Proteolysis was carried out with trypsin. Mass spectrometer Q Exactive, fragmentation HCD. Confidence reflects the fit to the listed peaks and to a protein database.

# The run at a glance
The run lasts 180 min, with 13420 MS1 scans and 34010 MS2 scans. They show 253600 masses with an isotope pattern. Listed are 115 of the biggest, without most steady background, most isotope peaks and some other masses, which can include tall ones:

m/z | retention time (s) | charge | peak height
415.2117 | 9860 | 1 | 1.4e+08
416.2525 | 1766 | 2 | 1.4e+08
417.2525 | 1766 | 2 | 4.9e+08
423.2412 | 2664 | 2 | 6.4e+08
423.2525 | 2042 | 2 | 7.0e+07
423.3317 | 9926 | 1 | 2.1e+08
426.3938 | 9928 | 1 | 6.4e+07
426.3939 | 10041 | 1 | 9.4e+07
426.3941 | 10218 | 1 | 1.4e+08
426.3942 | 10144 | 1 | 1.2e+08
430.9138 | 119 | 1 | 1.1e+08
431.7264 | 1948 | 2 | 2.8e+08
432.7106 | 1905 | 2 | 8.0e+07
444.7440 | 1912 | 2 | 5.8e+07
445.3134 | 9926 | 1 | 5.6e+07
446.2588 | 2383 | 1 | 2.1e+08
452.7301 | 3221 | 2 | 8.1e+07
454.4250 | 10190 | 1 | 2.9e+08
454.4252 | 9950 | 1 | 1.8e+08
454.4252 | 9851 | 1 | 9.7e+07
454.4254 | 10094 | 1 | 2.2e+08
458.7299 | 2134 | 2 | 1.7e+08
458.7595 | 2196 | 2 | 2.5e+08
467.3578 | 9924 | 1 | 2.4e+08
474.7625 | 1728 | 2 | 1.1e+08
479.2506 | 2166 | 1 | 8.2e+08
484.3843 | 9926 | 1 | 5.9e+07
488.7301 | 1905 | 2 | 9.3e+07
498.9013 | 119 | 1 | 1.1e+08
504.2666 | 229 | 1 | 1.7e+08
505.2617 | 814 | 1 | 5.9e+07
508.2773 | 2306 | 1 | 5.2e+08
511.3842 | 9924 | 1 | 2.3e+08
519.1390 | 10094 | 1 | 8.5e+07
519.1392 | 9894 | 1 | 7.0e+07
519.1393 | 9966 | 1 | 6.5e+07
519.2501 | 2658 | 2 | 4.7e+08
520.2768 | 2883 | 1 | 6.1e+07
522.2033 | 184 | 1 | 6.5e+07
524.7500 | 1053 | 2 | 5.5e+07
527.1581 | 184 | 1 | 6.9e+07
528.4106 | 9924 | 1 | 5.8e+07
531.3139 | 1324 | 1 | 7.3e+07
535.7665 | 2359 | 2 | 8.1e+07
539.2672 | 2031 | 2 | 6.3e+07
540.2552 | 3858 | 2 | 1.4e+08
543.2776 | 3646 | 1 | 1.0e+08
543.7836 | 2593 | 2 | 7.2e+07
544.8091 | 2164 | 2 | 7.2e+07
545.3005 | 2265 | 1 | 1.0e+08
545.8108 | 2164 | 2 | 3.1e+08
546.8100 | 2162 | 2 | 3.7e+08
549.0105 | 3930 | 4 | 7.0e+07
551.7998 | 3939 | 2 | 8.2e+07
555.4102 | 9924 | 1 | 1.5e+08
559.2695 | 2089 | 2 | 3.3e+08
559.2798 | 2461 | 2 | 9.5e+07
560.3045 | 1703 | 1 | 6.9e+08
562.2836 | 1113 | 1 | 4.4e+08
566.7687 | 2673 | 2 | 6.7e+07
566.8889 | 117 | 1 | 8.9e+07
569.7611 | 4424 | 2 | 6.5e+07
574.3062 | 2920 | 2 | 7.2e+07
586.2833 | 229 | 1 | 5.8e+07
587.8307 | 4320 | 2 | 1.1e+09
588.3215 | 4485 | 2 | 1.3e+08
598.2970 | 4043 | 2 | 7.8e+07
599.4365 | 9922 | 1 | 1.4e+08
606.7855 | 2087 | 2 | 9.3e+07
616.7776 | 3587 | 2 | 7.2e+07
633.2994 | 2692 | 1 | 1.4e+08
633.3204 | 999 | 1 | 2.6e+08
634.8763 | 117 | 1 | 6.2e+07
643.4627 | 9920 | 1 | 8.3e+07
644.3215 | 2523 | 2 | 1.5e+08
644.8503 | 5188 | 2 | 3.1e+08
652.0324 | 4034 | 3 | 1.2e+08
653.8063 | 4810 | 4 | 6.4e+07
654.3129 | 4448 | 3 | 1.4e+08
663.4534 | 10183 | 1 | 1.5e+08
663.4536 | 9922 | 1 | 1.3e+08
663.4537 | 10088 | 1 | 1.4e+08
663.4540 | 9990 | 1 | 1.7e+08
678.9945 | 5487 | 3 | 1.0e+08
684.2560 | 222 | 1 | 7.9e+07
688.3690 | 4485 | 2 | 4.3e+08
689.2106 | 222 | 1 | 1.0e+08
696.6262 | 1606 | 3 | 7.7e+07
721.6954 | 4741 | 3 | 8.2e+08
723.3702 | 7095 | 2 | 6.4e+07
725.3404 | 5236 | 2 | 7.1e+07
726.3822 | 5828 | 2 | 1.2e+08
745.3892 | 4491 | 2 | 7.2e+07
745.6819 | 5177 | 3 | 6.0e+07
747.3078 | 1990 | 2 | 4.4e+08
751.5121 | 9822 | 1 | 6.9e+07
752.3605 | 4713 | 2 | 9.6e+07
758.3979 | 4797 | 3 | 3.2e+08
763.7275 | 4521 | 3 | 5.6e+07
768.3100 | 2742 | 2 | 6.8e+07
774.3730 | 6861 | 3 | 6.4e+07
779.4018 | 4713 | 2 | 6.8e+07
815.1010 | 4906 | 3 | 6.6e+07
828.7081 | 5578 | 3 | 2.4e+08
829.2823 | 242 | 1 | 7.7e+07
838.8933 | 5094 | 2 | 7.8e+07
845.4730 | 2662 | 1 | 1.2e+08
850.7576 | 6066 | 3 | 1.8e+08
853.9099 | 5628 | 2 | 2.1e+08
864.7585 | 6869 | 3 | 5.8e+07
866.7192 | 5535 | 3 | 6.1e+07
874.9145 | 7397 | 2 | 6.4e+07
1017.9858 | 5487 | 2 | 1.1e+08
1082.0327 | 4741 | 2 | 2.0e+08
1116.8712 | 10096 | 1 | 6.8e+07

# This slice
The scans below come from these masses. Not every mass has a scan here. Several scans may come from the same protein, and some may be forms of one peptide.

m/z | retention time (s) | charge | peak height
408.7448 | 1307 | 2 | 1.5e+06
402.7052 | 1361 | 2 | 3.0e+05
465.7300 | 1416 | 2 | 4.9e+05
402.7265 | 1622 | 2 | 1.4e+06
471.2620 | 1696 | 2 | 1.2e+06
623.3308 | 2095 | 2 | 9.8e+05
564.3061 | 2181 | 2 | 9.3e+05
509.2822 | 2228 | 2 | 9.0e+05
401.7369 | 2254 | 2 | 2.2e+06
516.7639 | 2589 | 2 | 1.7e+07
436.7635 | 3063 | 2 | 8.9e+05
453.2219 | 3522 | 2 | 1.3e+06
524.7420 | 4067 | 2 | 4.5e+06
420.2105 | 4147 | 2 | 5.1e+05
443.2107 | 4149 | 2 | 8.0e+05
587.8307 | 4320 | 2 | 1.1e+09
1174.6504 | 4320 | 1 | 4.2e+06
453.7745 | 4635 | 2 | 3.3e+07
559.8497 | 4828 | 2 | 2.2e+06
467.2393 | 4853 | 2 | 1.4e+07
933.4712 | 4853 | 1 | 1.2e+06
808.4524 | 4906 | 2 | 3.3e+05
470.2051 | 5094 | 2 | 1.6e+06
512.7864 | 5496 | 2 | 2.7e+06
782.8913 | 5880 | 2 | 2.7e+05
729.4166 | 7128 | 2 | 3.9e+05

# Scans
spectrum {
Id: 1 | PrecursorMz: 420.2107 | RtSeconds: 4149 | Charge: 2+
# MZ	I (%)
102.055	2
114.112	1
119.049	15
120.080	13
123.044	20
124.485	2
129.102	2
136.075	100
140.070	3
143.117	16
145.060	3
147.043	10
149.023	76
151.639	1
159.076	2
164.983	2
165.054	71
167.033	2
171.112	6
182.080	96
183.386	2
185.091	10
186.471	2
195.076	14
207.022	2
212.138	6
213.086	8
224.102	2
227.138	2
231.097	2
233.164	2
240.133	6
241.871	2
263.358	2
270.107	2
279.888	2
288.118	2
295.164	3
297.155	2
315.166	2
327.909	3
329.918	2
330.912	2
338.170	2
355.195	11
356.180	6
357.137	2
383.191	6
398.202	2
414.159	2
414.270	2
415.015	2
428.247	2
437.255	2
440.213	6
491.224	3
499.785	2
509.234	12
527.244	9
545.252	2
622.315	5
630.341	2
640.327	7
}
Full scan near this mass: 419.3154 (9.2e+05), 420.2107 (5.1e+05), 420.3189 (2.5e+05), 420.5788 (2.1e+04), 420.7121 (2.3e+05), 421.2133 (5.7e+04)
Shortlist: no peptide assigned

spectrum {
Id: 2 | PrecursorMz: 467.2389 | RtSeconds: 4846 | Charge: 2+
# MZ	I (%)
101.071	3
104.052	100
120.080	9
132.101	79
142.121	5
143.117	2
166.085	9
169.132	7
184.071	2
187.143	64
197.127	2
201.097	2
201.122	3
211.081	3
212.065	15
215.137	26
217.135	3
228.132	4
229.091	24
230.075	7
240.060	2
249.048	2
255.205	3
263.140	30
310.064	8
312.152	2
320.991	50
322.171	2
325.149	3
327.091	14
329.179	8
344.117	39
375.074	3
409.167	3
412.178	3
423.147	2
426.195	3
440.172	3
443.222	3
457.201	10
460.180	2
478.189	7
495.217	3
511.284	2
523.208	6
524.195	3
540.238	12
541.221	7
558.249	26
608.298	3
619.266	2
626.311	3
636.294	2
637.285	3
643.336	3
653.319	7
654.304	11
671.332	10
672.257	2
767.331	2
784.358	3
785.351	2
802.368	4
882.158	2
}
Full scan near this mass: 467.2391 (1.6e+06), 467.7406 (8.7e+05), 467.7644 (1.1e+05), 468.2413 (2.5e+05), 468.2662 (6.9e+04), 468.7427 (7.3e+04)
Shortlist:
1. TLNNDIML - 99%
Protein: Serine protease 1 (PRSS1, P00760, Bos taurus), a common contaminant
What each peak is: 104.052 (M immonium), 132.101 (y1), 187.143 (a2), 197.127 (b2-H2O), 201.097 (internal NN-CO), 215.137 (b2), 228.132 (internal LN), 229.091 (internal NN), 230.075 (internal ND), 263.140 (y2), 312.152 (b3-NH3), 329.179 (b3), 344.117 (internal NND), 426.195 (b4-NH3), 443.222 (b4), 457.201 (internal LNND), 540.238 (b5-H2O), 541.221 (b5-NH3), 558.249 (b5), 643.336 (a6), 653.319 (b6-H2O), 654.304 (b6-NH3), 671.332 (b6), 784.358 (b7-H2O), 785.351 (b7-NH3), 802.368 (b7)

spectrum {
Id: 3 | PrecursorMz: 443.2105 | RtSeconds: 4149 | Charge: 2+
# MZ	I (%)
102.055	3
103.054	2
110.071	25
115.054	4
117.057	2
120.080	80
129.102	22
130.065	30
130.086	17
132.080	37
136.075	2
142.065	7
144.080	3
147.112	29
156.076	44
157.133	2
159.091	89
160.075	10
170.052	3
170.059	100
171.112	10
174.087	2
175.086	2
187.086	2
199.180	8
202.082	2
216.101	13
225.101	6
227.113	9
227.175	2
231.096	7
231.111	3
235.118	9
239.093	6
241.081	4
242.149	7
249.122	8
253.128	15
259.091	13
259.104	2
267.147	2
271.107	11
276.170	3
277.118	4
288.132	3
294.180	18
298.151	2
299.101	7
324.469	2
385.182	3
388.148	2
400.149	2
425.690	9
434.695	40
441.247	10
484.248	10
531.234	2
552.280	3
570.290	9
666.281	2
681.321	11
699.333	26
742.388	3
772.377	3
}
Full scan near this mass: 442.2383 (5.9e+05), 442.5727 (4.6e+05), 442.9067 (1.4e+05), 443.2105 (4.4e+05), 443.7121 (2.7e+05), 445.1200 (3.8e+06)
Shortlist: unknown

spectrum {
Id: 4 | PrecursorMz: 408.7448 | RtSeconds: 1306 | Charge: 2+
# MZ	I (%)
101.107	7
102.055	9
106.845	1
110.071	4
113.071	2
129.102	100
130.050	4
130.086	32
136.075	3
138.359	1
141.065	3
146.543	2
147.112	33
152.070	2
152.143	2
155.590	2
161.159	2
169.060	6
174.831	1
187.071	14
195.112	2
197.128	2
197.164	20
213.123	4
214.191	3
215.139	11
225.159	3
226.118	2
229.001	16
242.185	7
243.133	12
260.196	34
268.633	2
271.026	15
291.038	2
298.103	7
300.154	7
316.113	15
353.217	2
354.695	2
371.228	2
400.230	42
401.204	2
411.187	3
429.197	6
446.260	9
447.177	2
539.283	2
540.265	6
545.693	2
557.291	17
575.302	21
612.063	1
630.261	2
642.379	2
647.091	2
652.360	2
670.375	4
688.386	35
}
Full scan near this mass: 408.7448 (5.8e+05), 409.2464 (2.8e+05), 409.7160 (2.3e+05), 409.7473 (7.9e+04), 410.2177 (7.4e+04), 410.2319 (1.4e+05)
Shortlist:
1. KLEGELK - 75%
2. KLEGEIK - 10%
3. KIEGELK - 10%
Protein: Myosin heavy chain B (MHC B), putative (Bm3307, A0A4E9FJB5)
What each peak is for the first candidate: 101.107 (a1), 102.055 (E immonium), 129.102 (y1-H2O), 130.086 (y1-NH3), 147.112 (y1), 169.060 (internal EG-H2O), 187.071 (internal EG), 214.191 (a2), 215.139 (internal LE-CO), 225.159 (b2-NH3), 242.185 (b2), 243.133 (internal LE), 260.196 (y2), 298.103 (internal EGE-H2O), 300.154 (internal LEG), 316.113 (internal EGE), 353.217 (b3-H2O), 371.228 (b3), 400.230 (precursor-NH3++), 429.197 (internal LEGE), 446.260 (y4), 539.283 (b5-H2O), 540.265 (b5-NH3), 557.291 (b5), 575.302 (y5), 642.379 (a6), 652.360 (b6-H2O), 670.375 (b6), 688.386 (y6)

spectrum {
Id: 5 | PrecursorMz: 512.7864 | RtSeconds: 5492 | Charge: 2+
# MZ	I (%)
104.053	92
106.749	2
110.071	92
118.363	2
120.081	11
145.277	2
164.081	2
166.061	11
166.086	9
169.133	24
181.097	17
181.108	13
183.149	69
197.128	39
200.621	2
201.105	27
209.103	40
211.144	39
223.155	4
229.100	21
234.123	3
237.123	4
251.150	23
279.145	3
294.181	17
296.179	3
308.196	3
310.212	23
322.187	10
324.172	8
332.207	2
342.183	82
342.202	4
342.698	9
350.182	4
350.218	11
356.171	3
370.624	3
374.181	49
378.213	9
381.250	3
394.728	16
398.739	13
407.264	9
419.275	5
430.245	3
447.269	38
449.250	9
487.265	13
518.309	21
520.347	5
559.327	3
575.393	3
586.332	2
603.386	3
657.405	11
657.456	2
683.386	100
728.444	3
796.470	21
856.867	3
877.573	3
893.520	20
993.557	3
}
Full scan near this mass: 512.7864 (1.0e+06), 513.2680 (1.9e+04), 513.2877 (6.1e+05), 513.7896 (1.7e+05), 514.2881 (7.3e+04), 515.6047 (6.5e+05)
Shortlist: unidentified

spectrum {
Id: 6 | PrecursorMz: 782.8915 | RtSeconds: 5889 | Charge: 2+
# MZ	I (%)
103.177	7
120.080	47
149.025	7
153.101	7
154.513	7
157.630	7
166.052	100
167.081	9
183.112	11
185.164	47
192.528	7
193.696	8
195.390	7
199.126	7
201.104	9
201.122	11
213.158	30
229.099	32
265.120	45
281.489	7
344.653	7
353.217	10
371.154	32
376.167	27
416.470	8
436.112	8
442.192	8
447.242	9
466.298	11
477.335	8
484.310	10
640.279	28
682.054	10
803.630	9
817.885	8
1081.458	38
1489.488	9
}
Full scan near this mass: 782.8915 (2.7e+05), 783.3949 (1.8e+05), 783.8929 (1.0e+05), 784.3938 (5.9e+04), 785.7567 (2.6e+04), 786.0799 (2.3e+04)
Shortlist:
1. VIISAPSADAPMFVM(+15.99) - 90%
Protein: Glyceraldehyde-3-phosphate dehydrogenase (G3PD, P48812)
What each peak is: 120.080 (F immonium), 166.052 (y1), 185.164 (a2), 201.104 (internal PM-CO), 201.122 (y2-CH4SO), 213.158 (b2), 229.099 (internal PM), 265.120 (y2), 371.154 (internal PSAD), 376.167 (internal PMF), 442.192 (internal PSADA), 466.298 (b5-H2O), 484.310 (b5), 640.279 (y5), 1081.458 (y10)

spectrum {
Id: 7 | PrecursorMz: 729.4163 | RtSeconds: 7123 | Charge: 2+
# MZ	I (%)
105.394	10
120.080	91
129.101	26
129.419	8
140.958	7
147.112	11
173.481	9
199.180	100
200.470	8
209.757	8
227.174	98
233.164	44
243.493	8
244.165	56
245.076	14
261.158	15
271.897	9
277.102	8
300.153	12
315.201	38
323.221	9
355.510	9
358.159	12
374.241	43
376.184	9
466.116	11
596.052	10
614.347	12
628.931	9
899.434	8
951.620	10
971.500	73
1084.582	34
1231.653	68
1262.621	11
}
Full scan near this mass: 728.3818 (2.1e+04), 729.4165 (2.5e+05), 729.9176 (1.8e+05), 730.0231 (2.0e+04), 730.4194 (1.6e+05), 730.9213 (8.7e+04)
Shortlist:
1. ILFIDELDAIAPK - 75%
2. IIFIDELDAIAPK - 25%
Protein: vesicle-fusing ATPase (Bm1994, A0A0J9XXY9)
What each peak is for the first candidate: 120.080 (F immonium), 129.101 (y1-H2O), 147.112 (y1), 199.180 (a2), 227.174 (b2), 233.164 (internal LF-CO), 244.165 (y2), 245.076 (internal DE), 261.158 (internal LF), 300.153 (internal LDA), 315.201 (y3), 358.159 (internal IDE), 374.241 (b3), 376.184 (internal FID), 614.347 (y6), 971.500 (y9), 1084.582 (y10), 1231.653 (y11)

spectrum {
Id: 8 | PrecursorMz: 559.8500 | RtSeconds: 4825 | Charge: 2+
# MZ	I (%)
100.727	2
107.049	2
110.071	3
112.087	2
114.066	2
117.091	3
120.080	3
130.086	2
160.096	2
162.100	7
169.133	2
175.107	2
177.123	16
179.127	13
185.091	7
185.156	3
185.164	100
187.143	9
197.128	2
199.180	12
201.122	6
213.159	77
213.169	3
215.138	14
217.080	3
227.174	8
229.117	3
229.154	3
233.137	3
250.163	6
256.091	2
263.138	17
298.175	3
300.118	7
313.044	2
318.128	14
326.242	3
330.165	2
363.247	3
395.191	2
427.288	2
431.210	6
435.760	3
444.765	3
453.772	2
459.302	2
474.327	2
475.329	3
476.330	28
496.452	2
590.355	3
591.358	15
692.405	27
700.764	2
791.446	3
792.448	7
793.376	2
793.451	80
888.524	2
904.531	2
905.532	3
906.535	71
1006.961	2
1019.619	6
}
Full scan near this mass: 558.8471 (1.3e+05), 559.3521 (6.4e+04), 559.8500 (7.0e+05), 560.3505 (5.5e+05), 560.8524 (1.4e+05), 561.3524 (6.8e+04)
Shortlist: no reliable match

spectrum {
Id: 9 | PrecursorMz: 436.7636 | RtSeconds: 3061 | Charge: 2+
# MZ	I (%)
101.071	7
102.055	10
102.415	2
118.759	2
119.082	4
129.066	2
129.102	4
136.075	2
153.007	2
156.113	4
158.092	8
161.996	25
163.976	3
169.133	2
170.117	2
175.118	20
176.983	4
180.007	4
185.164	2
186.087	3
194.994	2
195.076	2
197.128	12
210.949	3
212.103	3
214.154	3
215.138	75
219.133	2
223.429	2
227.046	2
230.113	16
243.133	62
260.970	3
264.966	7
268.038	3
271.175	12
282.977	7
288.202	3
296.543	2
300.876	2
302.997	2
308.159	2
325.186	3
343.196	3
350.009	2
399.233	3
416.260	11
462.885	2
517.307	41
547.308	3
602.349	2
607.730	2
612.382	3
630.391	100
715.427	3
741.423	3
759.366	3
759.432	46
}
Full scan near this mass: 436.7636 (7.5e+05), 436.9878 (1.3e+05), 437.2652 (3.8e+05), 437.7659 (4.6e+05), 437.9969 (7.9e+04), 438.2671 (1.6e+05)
Shortlist:
1. IEITQIR - 90%
What each peak is: 101.071 (Q immonium), 102.055 (E immonium), 158.092 (y1-NH3), 175.118 (y1), 212.103 (internal TQ-H2O), 215.138 (a2), 230.113 (internal TQ), 243.133 (b2), 271.175 (y2-NH3), 288.202 (y2), 325.186 (internal ITQ-H2O), 343.196 (internal ITQ), 399.233 (y3-NH3), 416.260 (y3), 517.307 (y4), 612.382 (y5-H2O), 630.391 (y5), 741.423 (y6-H2O), 759.432 (y6)

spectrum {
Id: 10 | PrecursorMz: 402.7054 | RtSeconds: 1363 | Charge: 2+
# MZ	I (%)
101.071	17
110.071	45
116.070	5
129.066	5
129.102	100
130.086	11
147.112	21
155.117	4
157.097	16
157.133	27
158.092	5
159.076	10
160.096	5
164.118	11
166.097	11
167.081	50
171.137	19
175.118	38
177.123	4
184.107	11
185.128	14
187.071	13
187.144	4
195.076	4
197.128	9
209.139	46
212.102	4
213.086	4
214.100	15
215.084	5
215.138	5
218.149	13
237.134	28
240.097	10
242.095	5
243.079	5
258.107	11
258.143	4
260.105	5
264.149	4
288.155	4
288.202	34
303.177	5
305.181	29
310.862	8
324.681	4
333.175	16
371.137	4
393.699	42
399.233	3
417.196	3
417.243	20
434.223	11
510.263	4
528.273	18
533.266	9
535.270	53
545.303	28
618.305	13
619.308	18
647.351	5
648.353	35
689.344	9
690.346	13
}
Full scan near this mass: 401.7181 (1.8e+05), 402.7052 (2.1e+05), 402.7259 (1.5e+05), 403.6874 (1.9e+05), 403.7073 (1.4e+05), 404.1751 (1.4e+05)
Shortlist:
1. MQGAELR - 30%
2. none of these - 70%
What each peak is: 101.071 (Q immonium), 158.092 (y1-NH3), 175.118 (y1), 240.097 (internal GAE-H2O), 242.095 (b2-H2O), 243.079 (b2-NH3), 258.107 (internal GAE), 260.105 (b2), 264.149 (y5-H2O++), 288.202 (y2), 371.137 (b4-NH3), 393.699 (precursor-H2O++), 399.233 (y3-H2O), 417.243 (y3), 528.273 (y5-NH3), 545.303 (y5)

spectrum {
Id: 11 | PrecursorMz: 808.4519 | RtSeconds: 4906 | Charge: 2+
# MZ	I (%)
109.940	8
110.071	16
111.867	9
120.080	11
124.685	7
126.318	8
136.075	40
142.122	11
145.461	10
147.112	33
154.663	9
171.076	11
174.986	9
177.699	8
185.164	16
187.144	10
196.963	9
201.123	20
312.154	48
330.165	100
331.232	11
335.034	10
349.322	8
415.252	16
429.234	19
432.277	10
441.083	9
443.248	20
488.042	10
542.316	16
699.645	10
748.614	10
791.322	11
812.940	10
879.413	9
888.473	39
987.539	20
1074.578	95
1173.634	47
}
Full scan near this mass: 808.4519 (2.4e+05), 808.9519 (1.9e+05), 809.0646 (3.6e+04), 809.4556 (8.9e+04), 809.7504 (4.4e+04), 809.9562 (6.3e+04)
Shortlist:
1. TVEVLEPEVTKLMK - 90%
What each peak is: 147.112 (y1), 201.123 (b2), 312.154 (b3-H2O), 330.165 (b3), 429.234 (b4), 542.316 (b5), 1074.578 (y9)

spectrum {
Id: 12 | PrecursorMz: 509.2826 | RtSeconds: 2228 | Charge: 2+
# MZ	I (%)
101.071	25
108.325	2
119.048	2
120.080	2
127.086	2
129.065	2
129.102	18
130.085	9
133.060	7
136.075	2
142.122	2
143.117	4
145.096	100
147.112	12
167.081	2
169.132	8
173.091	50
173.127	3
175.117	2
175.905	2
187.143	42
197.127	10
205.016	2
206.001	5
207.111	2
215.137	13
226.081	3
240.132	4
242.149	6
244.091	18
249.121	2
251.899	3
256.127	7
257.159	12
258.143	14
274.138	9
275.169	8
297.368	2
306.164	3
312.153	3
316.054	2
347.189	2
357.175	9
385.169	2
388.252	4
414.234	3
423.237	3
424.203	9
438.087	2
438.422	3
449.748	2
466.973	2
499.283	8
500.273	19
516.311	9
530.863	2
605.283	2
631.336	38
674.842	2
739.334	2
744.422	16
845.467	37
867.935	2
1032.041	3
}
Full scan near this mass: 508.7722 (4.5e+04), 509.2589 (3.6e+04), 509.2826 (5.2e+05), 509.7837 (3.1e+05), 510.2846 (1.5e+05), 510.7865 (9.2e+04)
Shortlist:
1. TATPKTAAEK - 98%
What each peak is: 129.102 (y1-H2O), 130.085 (y1-NH3), 145.096 (a2), 147.112 (y1), 173.091 (b2), 256.127 (b3-H2O), 258.143 (y2-H2O), 274.138 (b3), 347.189 (y3), 414.234 (y8-H2O++), 423.237 (y8++), 449.748 (y9-H2O++), 499.283 (b5), 500.273 (precursor-H2O++), 744.422 (y7), 845.467 (y8)

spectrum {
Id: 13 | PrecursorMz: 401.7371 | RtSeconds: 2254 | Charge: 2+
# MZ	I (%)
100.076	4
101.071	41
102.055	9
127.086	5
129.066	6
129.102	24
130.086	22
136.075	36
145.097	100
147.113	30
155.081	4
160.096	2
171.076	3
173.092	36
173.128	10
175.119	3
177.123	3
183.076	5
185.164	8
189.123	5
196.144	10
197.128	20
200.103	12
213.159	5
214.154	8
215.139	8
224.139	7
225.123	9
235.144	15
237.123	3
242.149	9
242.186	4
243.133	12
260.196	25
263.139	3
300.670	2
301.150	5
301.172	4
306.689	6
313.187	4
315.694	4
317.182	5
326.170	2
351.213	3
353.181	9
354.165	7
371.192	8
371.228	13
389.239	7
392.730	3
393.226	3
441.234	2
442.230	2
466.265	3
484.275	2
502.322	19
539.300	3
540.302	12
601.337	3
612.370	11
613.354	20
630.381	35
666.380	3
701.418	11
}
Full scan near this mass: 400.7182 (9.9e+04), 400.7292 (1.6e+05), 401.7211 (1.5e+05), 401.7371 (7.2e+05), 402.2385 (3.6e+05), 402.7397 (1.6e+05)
Shortlist:
1. TALEQIK - 80%
2. none of these - 20%
What each peak is: 101.071 (Q immonium), 102.055 (E immonium), 129.102 (y1-H2O), 130.086 (y1-NH3), 145.097 (a2), 147.113 (y1), 155.081 (b2-H2O), 173.092 (b2), 214.154 (internal QI-CO), 215.139 (internal LE-CO), 225.123 (internal LE-H2O), 242.149 (internal QI), 242.186 (y2-H2O), 243.133 (internal LE), 260.196 (y2), 306.689 (y5-H2O++), 315.694 (y5++), 351.213 (y6++), 353.181 (internal LEQ-H2O), 371.192 (internal LEQ), 371.228 (y3-NH3), 392.730 (precursor-H2O++), 393.226 (precursor-NH3++), 442.230 (internal ALEQ), 484.275 (internal LEQI), 612.370 (y5-H2O), 613.354 (y5-NH3), 630.381 (y5), 701.418 (y6)

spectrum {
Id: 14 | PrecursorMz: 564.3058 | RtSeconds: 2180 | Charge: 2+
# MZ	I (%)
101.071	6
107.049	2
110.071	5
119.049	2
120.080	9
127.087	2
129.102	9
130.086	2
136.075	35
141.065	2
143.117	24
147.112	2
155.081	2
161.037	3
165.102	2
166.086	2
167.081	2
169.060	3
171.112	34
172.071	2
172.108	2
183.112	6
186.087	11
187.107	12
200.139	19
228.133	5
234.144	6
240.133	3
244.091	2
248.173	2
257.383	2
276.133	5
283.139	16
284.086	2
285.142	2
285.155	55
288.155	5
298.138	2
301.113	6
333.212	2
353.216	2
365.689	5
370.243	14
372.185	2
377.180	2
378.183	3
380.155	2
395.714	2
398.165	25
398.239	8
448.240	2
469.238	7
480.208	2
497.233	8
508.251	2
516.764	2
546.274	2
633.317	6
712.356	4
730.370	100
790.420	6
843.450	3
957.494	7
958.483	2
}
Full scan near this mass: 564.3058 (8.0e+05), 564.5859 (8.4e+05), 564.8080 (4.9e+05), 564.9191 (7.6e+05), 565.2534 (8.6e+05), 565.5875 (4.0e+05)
Shortlist: not identified

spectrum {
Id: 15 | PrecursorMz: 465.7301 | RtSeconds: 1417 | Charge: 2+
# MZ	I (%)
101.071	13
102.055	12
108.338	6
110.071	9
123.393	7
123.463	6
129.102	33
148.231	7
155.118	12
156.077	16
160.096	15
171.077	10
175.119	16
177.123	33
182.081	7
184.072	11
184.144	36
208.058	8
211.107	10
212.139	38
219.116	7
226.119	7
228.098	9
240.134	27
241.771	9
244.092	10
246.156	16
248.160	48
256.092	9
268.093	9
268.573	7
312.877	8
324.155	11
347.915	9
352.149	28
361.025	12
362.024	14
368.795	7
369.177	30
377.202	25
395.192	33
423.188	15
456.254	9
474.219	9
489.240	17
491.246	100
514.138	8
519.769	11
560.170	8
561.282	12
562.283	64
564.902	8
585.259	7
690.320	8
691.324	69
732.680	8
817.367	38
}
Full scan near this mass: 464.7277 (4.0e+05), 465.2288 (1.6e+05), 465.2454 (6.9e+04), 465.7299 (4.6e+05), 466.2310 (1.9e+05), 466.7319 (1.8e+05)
Shortlist: no confident match

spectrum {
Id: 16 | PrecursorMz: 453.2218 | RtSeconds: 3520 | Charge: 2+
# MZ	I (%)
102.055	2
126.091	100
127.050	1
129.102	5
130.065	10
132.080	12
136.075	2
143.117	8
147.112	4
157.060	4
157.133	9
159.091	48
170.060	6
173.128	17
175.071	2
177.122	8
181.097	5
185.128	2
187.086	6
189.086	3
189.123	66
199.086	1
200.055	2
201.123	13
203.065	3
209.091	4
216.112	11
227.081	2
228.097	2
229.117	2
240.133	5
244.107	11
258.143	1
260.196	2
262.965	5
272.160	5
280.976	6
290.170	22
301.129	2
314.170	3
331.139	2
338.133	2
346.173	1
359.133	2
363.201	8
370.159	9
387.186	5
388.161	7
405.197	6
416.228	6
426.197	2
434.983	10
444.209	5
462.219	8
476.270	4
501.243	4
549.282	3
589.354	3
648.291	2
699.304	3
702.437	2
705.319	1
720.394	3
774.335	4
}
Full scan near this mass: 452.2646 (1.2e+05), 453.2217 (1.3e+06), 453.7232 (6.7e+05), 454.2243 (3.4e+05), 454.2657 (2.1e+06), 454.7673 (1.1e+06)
Shortlist: not identified

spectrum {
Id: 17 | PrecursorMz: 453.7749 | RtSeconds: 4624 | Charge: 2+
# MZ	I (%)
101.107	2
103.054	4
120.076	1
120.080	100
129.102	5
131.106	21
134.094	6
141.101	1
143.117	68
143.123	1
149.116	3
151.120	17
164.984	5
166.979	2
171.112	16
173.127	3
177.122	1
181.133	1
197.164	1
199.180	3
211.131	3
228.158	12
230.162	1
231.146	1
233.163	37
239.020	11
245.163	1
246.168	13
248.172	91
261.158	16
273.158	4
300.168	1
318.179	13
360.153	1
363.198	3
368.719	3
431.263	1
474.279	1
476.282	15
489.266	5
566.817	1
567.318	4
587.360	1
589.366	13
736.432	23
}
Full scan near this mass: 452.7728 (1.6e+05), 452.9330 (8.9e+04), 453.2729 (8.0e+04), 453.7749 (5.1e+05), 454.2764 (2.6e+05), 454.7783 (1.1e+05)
Shortlist: unidentified

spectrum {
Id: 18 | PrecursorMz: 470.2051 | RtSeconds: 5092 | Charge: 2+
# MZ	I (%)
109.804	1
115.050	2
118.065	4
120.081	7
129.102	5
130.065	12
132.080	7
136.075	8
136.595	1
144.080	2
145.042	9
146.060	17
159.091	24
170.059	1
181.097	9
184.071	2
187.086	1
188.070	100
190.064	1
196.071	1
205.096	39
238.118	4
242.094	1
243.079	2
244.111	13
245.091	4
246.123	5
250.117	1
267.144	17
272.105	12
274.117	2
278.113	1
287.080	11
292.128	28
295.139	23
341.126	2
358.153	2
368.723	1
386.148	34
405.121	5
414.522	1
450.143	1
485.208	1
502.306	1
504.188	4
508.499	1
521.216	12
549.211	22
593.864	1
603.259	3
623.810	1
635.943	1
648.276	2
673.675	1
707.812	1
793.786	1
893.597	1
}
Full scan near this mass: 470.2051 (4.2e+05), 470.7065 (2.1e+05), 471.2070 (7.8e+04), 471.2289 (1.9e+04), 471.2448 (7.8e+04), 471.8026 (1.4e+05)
Shortlist: unassigned

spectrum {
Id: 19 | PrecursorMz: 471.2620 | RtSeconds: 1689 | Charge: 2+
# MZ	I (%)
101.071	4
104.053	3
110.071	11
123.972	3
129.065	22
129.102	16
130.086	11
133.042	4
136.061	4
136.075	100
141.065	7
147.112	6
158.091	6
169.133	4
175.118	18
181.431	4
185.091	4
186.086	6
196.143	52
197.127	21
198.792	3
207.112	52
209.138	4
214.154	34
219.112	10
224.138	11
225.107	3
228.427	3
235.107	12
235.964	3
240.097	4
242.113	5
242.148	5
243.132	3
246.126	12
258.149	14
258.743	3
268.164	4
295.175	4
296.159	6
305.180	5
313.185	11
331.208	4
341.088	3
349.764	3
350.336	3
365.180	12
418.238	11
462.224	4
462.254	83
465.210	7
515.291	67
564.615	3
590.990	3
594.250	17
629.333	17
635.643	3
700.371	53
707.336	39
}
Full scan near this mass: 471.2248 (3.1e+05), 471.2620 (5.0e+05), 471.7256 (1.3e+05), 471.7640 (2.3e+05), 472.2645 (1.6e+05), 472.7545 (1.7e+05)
Shortlist:
1. QLAPNKDR - 20%
2. QLANPKDR - 10%
3. none of these - 70%
What each peak is for the first candidate: 101.071 (a1), 158.091 (y1-NH3), 175.118 (y1), 214.154 (a2), 224.138 (b2-H2O), 242.148 (b2), 295.175 (b3-H2O), 296.159 (b3-NH3), 313.185 (b3), 418.238 (y3), 462.254 (precursor-H2O++), 629.333 (y5), 700.371 (y6)

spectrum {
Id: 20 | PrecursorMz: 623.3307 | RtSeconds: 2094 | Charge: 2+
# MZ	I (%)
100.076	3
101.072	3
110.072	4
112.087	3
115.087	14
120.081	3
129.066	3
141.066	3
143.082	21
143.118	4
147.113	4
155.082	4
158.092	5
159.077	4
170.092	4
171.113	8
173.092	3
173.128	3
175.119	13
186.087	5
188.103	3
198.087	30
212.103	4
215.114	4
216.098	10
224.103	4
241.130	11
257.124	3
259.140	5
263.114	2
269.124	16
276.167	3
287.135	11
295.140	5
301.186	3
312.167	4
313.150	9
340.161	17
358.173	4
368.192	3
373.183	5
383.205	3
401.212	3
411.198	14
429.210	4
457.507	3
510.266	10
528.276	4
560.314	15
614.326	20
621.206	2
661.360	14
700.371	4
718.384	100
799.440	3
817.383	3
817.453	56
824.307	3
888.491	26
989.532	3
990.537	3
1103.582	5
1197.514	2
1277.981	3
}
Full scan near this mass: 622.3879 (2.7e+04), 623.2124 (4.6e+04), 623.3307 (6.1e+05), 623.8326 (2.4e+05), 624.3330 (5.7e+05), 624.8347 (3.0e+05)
Shortlist:
1. AAGGTAVGTGLNTR - 99%
Protein: fumarate hydratase (Bma-fum-1, A0A4E9FCM9)
What each peak is: 101.072 (internal AG-CO), 112.087 (R-NH3 immonium), 115.087 (a2), 129.066 (internal AG), 141.066 (internal GT-H2O), 143.082 (b2), 143.118 (internal AV-CO), 155.082 (internal TA-H2O), 158.092 (y1-NH3), 159.077 (internal GT), 171.113 (internal AV), 173.092 (internal TA), 175.119 (y1), 186.087 (internal AGG), 188.103 (internal NT-CO), 198.087 (internal NT-H2O), 216.098 (internal NT), 257.124 (b4), 259.140 (y2-NH3), 276.167 (y2), 287.135 (internal AGGT), 340.161 (b5-H2O), 358.173 (b5), 373.183 (y3-NH3), 401.212 (a6), 411.198 (b6-H2O), 429.210 (b6), 510.266 (b7-H2O), 528.276 (b7), 560.314 (y5), 614.326 (precursor-H2O++), 661.360 (y6), 700.371 (y7-H2O), 718.384 (y7), 799.440 (y8-H2O), 817.453 (y8), 888.491 (y9), 989.532 (y10), 990.537 (y10 isotope), 1103.582 (y12)

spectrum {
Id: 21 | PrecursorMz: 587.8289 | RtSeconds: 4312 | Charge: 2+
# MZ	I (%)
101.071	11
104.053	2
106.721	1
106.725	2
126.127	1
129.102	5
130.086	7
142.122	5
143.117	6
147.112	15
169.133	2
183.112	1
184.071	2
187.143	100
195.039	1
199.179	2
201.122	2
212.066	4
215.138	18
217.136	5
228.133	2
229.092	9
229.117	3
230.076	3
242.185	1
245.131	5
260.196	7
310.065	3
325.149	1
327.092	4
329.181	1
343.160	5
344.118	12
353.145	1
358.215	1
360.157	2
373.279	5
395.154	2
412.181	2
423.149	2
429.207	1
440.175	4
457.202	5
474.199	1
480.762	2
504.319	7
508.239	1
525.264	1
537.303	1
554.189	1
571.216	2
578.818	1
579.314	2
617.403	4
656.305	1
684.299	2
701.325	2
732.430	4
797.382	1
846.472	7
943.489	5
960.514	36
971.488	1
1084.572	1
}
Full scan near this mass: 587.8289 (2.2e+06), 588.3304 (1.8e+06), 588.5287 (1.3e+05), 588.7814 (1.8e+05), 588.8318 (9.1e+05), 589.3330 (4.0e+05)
Against scan 2, the neutral mass is about 241.18 Da heavier. Recurring here: scan 2's b2 and b3. Moved by the same mass: scan 2's y1 to 373.279 (y3 here), y2 to 504.319 (y4 here).
Shortlist:
1. TLNNDIMLIK - 90%
2. TLNNDIMLLK - 10%
Protein: Serine protease 1 (PRSS1, P00760, Bos taurus), a common contaminant
What each peak is for the first candidate: 104.053 (M immonium), 129.102 (y1-H2O), 130.086 (y1-NH3), 147.112 (y1), 187.143 (a2), 201.122 (internal DI-CO), 215.138 (b2), 217.136 (internal IM-CO), 228.133 (internal LN), 229.092 (internal NN), 229.117 (internal DI), 230.076 (internal ND), 242.185 (y2-H2O), 245.131 (internal IM), 260.196 (y2), 329.181 (b3), 343.160 (internal NDI), 344.118 (internal NND), 358.215 (internal IML), 360.157 (internal DIM), 373.279 (y3), 457.202 (internal LNND), 474.199 (internal NDIM), 480.762 (y8++), 504.319 (y4), 537.303 (y9++), 578.818 (precursor-H2O++), 579.314 (precursor-NH3++), 617.403 (y5), 732.430 (y6), 846.472 (y7), 943.489 (y8-NH3), 960.514 (y8)

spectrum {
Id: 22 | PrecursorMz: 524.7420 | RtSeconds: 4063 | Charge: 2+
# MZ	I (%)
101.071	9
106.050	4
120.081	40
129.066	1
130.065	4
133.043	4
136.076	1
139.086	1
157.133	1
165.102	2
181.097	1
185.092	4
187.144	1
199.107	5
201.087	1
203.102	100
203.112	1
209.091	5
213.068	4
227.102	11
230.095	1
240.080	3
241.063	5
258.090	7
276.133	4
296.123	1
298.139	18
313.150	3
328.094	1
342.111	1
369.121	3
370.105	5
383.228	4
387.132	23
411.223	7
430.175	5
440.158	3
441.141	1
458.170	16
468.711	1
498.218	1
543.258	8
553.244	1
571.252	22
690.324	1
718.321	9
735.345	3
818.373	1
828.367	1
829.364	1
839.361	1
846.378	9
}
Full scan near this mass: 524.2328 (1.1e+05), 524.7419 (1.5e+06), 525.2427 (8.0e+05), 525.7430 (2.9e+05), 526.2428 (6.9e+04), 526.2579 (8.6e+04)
Shortlist:
1. C(+57.02)PEAIFQPS - 50%
2. C(+57.02)PEALFQPS - 50%
Protein: Actin 1, putative (Bm9237, A0A1P6C3D2)
What each peak is for the first candidate: 101.071 (Q immonium), 106.050 (y1), 120.081 (F immonium), 133.043 (a1), 185.092 (y2-H2O), 199.107 (internal PE-CO), 201.087 (internal EA), 203.102 (y2), 209.091 (internal PE-H2O), 227.102 (internal PE), 230.095 (a2), 240.080 (b2-H2O), 258.090 (b2), 276.133 (internal FQ), 298.139 (internal PEA), 313.150 (y3-H2O), 369.121 (b3-H2O), 387.132 (b3), 411.223 (internal PEAI), 430.175 (a4), 440.158 (b4-H2O), 458.170 (b4), 543.258 (a5), 553.244 (b5-H2O), 571.252 (b5), 690.324 (a6), 718.321 (b6), 828.367 (b7-H2O), 846.378 (b7)

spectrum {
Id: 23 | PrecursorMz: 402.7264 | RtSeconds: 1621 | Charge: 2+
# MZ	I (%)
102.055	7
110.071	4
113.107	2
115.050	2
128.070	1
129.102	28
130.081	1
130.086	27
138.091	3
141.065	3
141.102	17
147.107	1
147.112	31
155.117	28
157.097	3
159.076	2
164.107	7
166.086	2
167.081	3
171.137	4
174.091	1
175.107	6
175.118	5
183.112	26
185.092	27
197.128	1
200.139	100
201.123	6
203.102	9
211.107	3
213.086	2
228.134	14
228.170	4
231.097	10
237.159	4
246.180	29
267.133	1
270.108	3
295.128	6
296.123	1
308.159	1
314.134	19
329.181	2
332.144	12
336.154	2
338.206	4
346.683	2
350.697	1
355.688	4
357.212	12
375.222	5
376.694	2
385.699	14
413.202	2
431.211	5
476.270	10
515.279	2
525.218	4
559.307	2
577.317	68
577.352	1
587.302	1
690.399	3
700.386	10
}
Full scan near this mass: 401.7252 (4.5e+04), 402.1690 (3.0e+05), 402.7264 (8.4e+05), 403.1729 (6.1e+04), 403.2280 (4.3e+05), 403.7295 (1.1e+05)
Shortlist:
1. NLTSIEK - 30%
2. NITSLEK - 30%
3. none of these - 40%
What each peak is for the first candidate: 102.055 (E immonium), 129.102 (y1-H2O), 130.086 (y1-NH3), 147.112 (y1), 183.112 (internal SI-H2O), 200.139 (a2), 201.123 (internal SI), 211.107 (b2-NH3), 228.134 (b2), 329.181 (b3), 431.211 (internal TSIE), 476.270 (y4), 559.307 (y5-H2O), 577.317 (y5), 690.399 (y6)

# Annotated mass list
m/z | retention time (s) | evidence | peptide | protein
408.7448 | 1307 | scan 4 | KLEGELK (I or L uncertain) | Myosin heavy chain B (MHC B), putative (A0A4E9FJB5)
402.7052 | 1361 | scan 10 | MQGAELR (only a guess) | -
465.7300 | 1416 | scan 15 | no label | -
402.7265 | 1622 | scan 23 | NLTSIEK (only a guess) | -
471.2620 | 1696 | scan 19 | QLAPNKDR (only a guess) | -
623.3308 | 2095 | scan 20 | AAGGTAVGTGLNTR | Bma-fum-1
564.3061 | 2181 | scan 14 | no label | -
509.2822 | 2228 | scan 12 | TATPKTAAEK | -
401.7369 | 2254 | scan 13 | TALEQIK (uncertain) | -
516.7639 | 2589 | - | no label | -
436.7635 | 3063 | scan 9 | IEITQIR | -
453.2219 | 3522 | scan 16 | no label | -
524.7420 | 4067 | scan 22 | C(+57.02)PEAIFQPS (I or L uncertain) | Actin 1, putative (A0A1P6C3D2)
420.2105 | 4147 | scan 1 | no label | -
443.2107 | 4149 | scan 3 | no label | -
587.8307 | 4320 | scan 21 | TLNNDIMLIK | PRSS1 of Bos taurus, a contaminant
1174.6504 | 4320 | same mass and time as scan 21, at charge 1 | TLNNDIMLIK | PRSS1 of Bos taurus, a contaminant
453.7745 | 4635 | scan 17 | no label | -
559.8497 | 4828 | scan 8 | no label | -
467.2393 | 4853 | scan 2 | TLNNDIML | PRSS1 of Bos taurus, a contaminant
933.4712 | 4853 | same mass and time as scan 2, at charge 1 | TLNNDIML | PRSS1 of Bos taurus, a contaminant
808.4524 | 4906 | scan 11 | TVEVLEPEVTKLMK | -
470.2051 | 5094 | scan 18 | no label | -
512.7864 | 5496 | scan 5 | no label | -
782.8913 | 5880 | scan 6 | VIISAPSADAPMFVM(+15.99) | G3PD
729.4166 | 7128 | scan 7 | ILFIDELDAIAPK (I or L uncertain) | vesicle-fusing ATPase (A0A0J9XXY9)

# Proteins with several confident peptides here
- Scans 2 and 21: 2 peptides of Serine protease 1 (PRSS1, P00760, Bos taurus), a common contaminant. These scans cover residues 103-112 of its 246 residues.